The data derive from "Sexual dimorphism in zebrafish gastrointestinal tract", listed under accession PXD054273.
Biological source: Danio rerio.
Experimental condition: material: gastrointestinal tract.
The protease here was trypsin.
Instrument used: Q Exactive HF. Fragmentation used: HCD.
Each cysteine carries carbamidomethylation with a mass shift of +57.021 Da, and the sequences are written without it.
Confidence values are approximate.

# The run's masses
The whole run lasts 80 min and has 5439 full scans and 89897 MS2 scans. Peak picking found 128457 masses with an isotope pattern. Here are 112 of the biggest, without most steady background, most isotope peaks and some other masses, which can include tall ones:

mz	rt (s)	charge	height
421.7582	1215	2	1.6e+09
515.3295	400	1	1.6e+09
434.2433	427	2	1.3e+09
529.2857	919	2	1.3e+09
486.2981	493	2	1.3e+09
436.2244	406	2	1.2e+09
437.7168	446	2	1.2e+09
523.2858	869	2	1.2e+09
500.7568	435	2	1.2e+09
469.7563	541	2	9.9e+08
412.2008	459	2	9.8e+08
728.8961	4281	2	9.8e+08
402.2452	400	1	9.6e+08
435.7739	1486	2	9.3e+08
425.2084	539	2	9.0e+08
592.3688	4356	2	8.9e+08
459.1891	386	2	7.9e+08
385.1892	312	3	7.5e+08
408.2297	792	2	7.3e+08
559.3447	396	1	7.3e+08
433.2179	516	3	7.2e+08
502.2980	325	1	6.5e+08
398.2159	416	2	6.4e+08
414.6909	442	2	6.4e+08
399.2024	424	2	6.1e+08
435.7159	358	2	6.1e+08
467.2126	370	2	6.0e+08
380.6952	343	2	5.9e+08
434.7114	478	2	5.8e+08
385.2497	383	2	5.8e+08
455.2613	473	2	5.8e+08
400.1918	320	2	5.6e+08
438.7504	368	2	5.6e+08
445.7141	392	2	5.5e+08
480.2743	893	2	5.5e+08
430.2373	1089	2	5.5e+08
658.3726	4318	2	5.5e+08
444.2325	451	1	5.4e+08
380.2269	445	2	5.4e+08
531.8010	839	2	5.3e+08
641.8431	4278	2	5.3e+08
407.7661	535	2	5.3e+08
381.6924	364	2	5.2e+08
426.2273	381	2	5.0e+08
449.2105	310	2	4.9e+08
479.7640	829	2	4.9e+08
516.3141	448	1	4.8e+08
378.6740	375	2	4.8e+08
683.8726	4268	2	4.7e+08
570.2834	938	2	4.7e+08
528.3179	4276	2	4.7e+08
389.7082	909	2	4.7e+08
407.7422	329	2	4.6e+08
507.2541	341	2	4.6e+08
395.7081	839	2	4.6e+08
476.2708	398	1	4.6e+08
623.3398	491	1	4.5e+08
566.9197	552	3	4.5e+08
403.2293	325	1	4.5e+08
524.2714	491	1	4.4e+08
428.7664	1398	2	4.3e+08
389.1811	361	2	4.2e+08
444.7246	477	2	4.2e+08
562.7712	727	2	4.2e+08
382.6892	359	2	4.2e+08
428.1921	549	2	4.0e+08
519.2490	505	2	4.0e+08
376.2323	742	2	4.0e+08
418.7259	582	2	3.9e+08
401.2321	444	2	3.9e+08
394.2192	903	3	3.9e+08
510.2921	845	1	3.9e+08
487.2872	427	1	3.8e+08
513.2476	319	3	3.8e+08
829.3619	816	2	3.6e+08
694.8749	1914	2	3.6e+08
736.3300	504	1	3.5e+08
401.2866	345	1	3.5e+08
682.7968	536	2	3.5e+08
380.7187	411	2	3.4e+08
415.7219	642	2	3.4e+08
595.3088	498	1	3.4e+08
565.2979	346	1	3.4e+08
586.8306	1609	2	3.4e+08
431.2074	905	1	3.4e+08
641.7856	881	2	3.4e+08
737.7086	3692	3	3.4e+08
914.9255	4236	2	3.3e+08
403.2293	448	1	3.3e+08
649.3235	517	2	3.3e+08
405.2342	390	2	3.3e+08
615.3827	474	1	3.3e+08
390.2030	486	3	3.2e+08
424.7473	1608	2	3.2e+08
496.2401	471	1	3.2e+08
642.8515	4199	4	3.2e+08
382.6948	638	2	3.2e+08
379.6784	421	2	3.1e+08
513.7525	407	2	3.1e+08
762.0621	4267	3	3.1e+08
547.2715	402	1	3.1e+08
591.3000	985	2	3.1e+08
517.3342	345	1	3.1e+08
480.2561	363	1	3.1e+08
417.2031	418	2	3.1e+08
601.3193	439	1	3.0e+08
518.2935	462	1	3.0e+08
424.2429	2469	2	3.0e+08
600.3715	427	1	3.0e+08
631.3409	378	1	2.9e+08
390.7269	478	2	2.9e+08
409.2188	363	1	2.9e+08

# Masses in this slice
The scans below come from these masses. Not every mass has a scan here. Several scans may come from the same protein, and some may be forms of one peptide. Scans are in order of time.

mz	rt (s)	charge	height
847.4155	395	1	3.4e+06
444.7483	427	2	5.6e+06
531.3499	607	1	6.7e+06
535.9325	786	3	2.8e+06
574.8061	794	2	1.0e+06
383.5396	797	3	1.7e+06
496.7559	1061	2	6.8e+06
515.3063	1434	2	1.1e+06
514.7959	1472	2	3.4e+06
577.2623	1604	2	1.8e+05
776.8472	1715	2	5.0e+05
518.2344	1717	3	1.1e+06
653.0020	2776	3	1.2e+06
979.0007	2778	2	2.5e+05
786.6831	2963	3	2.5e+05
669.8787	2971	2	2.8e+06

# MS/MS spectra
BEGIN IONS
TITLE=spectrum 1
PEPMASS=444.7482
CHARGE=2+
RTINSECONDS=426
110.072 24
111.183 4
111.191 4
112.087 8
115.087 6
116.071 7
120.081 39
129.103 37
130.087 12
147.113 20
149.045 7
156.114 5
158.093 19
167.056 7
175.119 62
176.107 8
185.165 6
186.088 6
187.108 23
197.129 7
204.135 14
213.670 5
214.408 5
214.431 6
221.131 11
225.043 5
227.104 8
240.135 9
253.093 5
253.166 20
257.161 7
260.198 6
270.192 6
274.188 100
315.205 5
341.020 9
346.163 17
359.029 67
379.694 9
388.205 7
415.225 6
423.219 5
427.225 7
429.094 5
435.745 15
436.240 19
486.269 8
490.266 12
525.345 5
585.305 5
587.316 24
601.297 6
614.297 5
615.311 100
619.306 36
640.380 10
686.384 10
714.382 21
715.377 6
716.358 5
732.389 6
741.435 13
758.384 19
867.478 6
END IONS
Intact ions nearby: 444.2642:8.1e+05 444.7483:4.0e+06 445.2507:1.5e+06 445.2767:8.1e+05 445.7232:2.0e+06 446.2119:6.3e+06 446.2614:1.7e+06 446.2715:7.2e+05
Proposed sequence: LRESEVR, probability 98%
Assignments: 274.188 (y2), 615.311 (b5), 175.119 (y1), 619.306 (y5), 587.316 (a5), 714.382 (b6), 253.166 (b2-NH3), 436.240 (p-NH3^2), 158.093 (y1-NH3), 758.384 (y6-NH3), 435.745 (p-H2O^2), 490.266 (y4), 686.384 (a6), 379.694 (y6-NH3^2), 112.087 (R-NH3 immonium), 486.269 (b4), 388.205 (y6^2), 257.161 (y2-NH3), 270.192 (b2), 601.297 (y5-H2O)

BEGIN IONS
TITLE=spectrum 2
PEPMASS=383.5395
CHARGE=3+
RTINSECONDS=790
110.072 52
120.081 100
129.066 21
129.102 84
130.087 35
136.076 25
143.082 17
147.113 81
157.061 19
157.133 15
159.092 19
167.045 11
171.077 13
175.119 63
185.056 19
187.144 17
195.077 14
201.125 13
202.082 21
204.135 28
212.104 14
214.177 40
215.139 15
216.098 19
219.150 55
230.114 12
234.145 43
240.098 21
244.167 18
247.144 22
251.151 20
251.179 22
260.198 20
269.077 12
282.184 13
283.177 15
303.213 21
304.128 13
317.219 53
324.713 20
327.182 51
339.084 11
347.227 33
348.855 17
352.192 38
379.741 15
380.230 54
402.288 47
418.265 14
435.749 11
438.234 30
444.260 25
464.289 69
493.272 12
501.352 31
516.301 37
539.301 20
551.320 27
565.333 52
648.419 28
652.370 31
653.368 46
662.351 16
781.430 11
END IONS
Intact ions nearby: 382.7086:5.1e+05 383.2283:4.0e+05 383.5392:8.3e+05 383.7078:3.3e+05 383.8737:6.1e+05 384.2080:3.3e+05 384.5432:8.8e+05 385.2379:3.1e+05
Proposed sequence: NEEQFVVKR, probability 99%
Assignments: 120.081 (F immonium), 175.119 (y1), 380.230 (y6-NH3^2), 402.288 (y3), 501.352 (y4), 648.419 (y5), 444.260 (y7-H2O^2), 251.179 (y4^2), 303.213 (y2), 324.713 (y5^2), 216.098 (a2)

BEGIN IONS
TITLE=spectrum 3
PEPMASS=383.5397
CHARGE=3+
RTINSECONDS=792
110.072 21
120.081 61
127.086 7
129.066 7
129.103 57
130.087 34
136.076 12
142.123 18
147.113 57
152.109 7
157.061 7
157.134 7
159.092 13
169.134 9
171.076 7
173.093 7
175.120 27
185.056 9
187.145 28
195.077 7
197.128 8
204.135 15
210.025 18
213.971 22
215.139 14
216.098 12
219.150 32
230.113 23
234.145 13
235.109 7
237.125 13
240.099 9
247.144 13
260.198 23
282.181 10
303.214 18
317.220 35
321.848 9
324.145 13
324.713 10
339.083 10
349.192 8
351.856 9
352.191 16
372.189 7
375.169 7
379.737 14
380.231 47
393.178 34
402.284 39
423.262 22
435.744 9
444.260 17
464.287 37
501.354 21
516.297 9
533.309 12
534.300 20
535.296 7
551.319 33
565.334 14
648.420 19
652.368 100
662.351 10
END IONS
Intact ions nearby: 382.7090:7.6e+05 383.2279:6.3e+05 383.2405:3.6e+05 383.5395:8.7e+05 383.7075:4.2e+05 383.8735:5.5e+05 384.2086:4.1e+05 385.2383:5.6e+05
Same precursor as scan 2 and at about the same time. Recurring here: scan 2's y1, y2, y3, y4, y5 and y5^2.
Proposed sequence: NEEQFVVKR, probability 98%
Assignments: 120.081 (F immonium), 380.231 (y6-NH3^2), 402.284 (y3), 175.120 (y1), 501.354 (y4), 648.420 (y5), 303.214 (y2), 444.260 (y7-H2O^2), 216.098 (a2), 324.713 (y5^2), 152.109 (y2^2)

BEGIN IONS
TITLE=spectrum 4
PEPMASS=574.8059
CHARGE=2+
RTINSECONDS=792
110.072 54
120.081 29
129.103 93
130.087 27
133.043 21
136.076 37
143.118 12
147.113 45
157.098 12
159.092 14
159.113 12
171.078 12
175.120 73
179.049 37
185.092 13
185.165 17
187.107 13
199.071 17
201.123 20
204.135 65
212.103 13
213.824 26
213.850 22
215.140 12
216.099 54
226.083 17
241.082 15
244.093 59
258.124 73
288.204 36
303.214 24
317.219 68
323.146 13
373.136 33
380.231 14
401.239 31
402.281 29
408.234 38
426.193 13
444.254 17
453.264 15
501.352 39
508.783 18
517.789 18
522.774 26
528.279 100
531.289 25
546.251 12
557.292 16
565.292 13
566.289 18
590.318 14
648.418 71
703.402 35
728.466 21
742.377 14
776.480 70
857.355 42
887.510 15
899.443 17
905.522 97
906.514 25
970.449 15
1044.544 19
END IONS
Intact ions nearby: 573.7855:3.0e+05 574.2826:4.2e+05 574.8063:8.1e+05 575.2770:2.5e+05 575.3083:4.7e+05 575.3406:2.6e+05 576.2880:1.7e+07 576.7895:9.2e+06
Same neutral mass as scan 3, in a different charge state and at about the same time. The peaks in common include scan 3's y1, y2, y3, y4 and y5.
Proposed sequence: NEEQFVVKR, probability 99%
Assignments: 905.522 (y7), 175.120 (y1), 648.418 (y5), 776.480 (y6), 244.093 (b2), 216.099 (a2), 501.352 (y4), 373.136 (b3), 402.281 (y3), 120.081 (F immonium), 303.214 (y2), 566.289 (p-NH3^2), 517.789 (y8^2), 508.783 (y8-H2O^2), 226.083 (b2-H2O), 453.264 (y7^2), 887.510 (y7-H2O), 380.231 (y6-NH3^2)

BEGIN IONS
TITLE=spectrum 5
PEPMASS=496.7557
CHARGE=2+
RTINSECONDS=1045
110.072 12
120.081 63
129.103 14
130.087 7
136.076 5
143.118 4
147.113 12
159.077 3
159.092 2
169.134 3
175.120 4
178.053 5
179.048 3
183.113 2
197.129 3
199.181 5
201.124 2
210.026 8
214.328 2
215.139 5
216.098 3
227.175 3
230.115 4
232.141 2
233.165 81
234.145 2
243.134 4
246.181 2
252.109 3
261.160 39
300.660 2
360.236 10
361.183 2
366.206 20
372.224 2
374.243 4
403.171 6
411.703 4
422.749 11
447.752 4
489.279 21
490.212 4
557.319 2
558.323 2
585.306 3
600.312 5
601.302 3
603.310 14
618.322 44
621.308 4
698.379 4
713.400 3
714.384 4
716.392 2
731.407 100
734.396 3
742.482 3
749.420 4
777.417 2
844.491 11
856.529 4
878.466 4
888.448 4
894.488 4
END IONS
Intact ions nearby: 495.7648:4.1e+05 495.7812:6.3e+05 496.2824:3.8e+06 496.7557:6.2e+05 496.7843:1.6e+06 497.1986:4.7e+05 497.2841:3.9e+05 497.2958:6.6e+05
Proposed sequence: NEEQFVVK, probability 40%
Assignments: 731.407 (y6-H2O), 120.081 (F immonium), 366.206 (y6-H2O^2), 129.103 (y1-H2O), 147.113 (y1), 130.087 (y1-NH3), 749.420 (y6), 878.466 (y7), 216.098 (a2), 246.181 (y2)

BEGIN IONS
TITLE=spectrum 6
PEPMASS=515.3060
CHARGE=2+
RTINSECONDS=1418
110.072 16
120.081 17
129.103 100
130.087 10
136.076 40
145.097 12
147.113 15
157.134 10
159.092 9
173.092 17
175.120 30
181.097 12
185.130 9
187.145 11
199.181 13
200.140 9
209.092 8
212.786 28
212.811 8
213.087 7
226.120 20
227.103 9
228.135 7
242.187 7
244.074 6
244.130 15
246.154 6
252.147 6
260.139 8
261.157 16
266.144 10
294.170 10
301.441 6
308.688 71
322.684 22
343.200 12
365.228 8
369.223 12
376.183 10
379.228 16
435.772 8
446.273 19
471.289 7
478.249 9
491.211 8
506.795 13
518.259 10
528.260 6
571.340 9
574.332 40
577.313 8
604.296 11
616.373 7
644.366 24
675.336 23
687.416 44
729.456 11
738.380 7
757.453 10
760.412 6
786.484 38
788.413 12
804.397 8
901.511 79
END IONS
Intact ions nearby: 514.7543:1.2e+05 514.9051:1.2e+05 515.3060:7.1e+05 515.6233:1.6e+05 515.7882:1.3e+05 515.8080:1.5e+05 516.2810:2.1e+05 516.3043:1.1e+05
Proposed sequence: KDVLQSLAR, probability 99%
Assignments: 901.511 (y8), 687.416 (y6), 574.332 (y5), 786.484 (y7), 175.120 (y1), 226.120 (b2-H2O), 446.273 (y4), 244.130 (b2), 506.795 (p-NH3^2), 343.200 (b3), 227.103 (b2-NH3), 246.154 (y2)

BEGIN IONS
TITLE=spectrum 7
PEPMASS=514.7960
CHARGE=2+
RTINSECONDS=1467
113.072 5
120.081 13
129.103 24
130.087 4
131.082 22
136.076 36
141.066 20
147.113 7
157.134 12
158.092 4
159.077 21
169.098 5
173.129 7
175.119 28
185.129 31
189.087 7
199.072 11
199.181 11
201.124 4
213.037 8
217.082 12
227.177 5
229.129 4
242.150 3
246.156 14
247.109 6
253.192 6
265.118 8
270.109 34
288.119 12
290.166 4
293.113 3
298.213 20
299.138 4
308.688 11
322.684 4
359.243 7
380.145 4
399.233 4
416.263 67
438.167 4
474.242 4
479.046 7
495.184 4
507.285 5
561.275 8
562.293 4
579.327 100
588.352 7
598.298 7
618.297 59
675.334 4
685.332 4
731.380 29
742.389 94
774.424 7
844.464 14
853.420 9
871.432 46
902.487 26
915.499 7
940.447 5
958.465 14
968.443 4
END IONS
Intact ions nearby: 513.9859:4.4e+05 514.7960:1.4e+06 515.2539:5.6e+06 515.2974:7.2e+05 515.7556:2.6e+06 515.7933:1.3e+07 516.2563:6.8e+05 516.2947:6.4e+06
Proposed sequence: IALLGSGGGQR, probability 99%
Assignments: 618.297 (y7), 185.129 (b2), 731.380 (y8), 175.119 (y1), 298.213 (b3), 844.464 (y9), 157.134 (a2), 561.275 (y6), 915.499 (y10), 474.242 (y5), 158.092 (y1-NH3)

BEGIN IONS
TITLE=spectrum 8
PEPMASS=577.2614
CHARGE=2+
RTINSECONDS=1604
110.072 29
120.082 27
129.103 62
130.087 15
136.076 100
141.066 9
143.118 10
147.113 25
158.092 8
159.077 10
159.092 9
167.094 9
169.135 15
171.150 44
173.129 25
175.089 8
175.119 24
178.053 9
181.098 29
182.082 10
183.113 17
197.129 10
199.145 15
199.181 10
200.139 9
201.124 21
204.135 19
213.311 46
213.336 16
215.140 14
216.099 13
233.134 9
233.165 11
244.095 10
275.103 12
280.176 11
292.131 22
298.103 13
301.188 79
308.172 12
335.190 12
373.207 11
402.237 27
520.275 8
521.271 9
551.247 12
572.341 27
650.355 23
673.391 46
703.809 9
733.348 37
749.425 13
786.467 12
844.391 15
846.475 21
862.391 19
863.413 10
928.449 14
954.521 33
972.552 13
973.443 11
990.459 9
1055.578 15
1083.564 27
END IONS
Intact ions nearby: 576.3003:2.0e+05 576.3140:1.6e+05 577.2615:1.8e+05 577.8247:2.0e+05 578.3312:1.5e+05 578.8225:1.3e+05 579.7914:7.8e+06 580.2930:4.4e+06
Proposed sequence: YQEPDWSTK, probability 99%
Assignments: 136.076 (Y immonium), 129.103 (y1-H2O), 733.348 (y6), 147.113 (y1), 292.131 (b2), 862.391 (y7), 844.391 (y7-H2O), 130.087 (y1-NH3), 335.190 (y3), 275.103 (b2-NH3), 973.443 (y8-NH3), 159.092 (W immonium), 521.271 (y4), 990.459 (y8)

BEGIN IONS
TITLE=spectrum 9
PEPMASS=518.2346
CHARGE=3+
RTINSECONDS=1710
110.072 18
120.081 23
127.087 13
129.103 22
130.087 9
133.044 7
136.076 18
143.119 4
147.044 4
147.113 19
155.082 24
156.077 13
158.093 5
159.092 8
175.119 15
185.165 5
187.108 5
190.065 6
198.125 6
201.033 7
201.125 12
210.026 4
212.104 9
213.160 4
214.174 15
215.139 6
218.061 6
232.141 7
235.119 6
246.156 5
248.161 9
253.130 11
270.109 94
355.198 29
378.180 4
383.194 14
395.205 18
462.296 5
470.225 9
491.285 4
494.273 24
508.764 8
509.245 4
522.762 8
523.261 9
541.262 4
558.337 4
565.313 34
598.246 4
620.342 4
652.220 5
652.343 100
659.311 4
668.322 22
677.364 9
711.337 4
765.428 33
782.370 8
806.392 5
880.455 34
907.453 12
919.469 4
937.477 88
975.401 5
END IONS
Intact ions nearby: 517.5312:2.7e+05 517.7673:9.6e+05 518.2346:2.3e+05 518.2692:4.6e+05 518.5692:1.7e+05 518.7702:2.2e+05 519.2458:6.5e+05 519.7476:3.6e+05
Proposed sequence: GCSGFHGDCLTLTK, probability 90%
Assignments: 120.081 (F immonium), 129.103 (y1-H2O), 668.322 (y12^2), 147.113 (y1), 110.072 (H immonium), 907.453 (y8), 523.261 (y9^2 isotope), 130.087 (y1-NH3), 248.161 (y2), 522.762 (y9^2), 133.044 (C(cam) immonium), 218.061 (b2), 190.065 (a2), 462.296 (y4), 659.311 (y12-H2O^2)

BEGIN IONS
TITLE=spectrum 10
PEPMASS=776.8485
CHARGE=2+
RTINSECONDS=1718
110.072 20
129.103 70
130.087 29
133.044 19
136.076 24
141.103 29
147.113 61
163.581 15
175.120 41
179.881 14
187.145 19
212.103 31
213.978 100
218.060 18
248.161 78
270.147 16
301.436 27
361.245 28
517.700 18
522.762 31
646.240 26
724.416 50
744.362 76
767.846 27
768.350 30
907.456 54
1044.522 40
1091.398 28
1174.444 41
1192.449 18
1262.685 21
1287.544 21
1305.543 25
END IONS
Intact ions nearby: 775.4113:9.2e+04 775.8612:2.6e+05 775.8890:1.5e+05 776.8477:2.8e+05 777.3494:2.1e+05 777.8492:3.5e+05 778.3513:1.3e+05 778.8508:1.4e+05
The same neutral mass as scan 9, at another charge and at about the same time. The peaks in common include scan 9's b2, y1, y2, y8 and y9^2.
Proposed sequence: GCSGFHGDCLTLTK, probability 99%
Assignments: 248.161 (y2), 129.103 (y1-H2O), 147.113 (y1), 907.456 (y8), 1174.444 (b11-H2O), 1044.522 (y9), 522.762 (y9^2), 768.350 (p-H2O^2 isotope), 130.087 (y1-NH3), 361.245 (y3), 1091.398 (b10), 767.846 (p-H2O^2), 646.240 (b6), 1305.543 (b12), 110.072 (H immonium), 133.044 (C(cam) immonium), 1192.449 (b11), 218.060 (b2)

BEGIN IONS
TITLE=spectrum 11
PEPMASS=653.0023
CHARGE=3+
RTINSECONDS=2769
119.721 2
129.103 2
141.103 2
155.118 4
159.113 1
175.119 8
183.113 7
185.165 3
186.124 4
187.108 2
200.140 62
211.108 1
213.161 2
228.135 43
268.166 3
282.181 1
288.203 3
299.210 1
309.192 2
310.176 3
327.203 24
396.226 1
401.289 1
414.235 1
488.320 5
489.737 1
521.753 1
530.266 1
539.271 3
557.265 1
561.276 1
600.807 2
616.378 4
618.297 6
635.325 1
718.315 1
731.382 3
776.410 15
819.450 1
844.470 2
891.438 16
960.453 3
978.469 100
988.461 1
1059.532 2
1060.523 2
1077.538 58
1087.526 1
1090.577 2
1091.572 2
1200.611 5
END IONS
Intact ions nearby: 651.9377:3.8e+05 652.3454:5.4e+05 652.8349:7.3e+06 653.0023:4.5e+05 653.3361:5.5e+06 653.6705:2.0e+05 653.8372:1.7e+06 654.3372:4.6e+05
Relative to scan 7, this peptide measures about 928.41 Da heavier. The peaks in common include scan 7's y1, y6, y7, y8 and y9.
Proposed sequence: CSQDKVPNIALLGSGGGQR, probability 90%
Assignments: 175.119 (y1), 618.297 (y7), 731.382 (y8), 844.470 (y9), 718.315 (b6), 521.753 (b9^2), 561.276 (y6)

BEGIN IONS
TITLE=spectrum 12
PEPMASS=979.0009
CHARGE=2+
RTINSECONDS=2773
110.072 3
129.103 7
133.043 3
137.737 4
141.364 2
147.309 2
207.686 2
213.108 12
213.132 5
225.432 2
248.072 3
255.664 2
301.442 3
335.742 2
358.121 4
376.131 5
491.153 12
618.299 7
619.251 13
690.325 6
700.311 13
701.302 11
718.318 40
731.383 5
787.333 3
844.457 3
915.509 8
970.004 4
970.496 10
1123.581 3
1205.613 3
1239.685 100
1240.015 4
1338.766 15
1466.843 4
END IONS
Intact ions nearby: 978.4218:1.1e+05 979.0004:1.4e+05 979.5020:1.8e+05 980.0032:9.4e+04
Same neutral mass as scan 11, in a different charge state and at about the same time. Shared peaks include that scan's b6, y7, y8 and y9.
Proposed sequence: CSQDKVPNIALLGSGGGQR, probability 99%
Assignments: 1239.685 (y13), 718.318 (b6), 1338.766 (y14), 619.251 (b5), 700.311 (b6-H2O), 491.153 (b4), 701.302 (b6-NH3), 970.496 (p-NH3^2), 915.509 (y10), 618.299 (y7), 690.325 (a6), 376.131 (b3), 731.383 (y8), 358.121 (b3-H2O), 970.004 (p-H2O^2), 1466.843 (y15), 248.072 (b2), 133.043 (a1), 844.457 (y9)

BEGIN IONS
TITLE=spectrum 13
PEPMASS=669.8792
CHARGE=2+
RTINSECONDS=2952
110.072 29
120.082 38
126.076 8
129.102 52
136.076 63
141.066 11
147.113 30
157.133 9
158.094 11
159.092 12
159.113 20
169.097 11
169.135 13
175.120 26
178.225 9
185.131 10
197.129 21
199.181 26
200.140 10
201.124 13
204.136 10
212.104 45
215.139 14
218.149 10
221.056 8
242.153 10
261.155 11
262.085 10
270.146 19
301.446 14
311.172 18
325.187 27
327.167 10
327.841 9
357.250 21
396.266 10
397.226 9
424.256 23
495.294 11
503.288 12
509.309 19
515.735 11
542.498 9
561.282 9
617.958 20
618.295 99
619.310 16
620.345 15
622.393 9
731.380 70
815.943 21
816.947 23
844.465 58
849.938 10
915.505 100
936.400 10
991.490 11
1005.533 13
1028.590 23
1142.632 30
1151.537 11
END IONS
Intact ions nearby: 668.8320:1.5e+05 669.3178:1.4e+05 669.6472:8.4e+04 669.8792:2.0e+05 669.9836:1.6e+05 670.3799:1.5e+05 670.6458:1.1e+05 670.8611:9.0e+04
Against scan 7, this peptide measures about 310.17 Da heavier. Shared peaks include scan 7's y1, y7, y8, y9 and y10. Moved by the same mass: scan 7's b2 to 495.294 (b5 here).
Proposed sequence: VPNIALLGSGGGQR, probability 99%
Assignments: 915.505 (y10), 618.295 (y7), 731.380 (y8), 844.465 (y9), 212.104 (int(PN)), 1142.632 (y12), 325.187 (int(PNI)), 175.120 (y1), 1028.590 (y11), 424.256 (b4), 197.129 (b2), 509.309 (int(PNIAL)), 311.172 (b3), 620.345 (y13^2), 169.135 (a2), 495.294 (b5), 158.094 (y1-NH3), 185.131 (int(IA)), 622.393 (int(PNIALL)), 157.133 (int(IA-CO))

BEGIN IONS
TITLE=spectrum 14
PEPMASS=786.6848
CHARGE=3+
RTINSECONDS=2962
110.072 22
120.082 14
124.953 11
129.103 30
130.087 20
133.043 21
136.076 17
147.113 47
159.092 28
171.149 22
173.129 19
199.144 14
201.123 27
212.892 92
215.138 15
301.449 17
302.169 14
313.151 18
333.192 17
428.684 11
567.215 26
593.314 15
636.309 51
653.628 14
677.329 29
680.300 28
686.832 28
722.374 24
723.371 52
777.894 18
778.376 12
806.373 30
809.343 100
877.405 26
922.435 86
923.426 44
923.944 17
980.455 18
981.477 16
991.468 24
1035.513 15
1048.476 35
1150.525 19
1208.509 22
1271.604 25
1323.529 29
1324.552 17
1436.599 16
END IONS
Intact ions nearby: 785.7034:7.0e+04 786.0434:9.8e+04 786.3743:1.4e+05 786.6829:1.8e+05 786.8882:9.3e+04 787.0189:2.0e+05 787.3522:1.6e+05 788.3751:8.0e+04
Proposed sequence: HGEENLEILDCGNAECQEIK, probability 99%
Assignments: 809.343 (b7), 922.435 (b8), 147.113 (y1), 1048.476 (y9), 129.103 (y1-H2O), 806.373 (y6), 677.329 (y5), 1323.529 (y11), 680.300 (b6), 567.215 (b5), 877.405 (y7), 991.468 (y8), 110.072 (H immonium), 1208.509 (y10), 133.043 (C(cam) immonium), 130.087 (y1-NH3), 1150.525 (b10), 1436.599 (y12), 1035.513 (b9)

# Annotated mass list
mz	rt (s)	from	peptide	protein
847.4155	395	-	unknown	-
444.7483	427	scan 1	LRESEVR	Uncharacterized protein isoform X1 (A0AC58JIQ7)
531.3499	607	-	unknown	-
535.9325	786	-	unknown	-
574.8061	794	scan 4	NEEQFVVKR	Uncharacterized protein isoform X1 (A0AC58JIQ7)
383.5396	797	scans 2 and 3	NEEQFVVKR	Uncharacterized protein isoform X1 (A0AC58JIQ7)
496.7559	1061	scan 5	NEEQFVVK (only a guess)	Uncharacterized protein isoform X1 (A0AC58JIQ7), if the peptide is right
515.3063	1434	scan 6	KDVLQSLAR	Uncharacterized protein isoform X1 (A0AC58JIQ7)
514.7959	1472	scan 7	IALLGSGGGQR	Uncharacterized protein isoform X1 (A0AC58JIQ7)
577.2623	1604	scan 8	YQEPDWSTK	Uncharacterized protein isoform X1 (A0AC58JIQ7)
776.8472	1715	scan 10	GCSGFHGDCLTLTK	psmb1
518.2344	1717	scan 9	GCSGFHGDCLTLTK	psmb1
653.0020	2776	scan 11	CSQDKVPNIALLGSGGGQR	Uncharacterized protein isoform X1 (A0AC58JIQ7)
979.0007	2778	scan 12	CSQDKVPNIALLGSGGGQR	Uncharacterized protein isoform X1 (A0AC58JIQ7)
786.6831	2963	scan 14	HGEENLEILDCGNAECQEIK	itgav
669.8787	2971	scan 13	VPNIALLGSGGGQR	Uncharacterized protein isoform X1 (A0AC58JIQ7)

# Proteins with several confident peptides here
- Scans 1, 2, 3, 4, 6, 7, 8, 11, 12 and 13: 7 peptides of Uncharacterized protein isoform X1 (zgc:101699, A0AC58JIQ7). These scans cover residues 6-12, 20-28, 30-38, 43-61 and 99-107 of its 554 residues. Scan 5 may belong here too.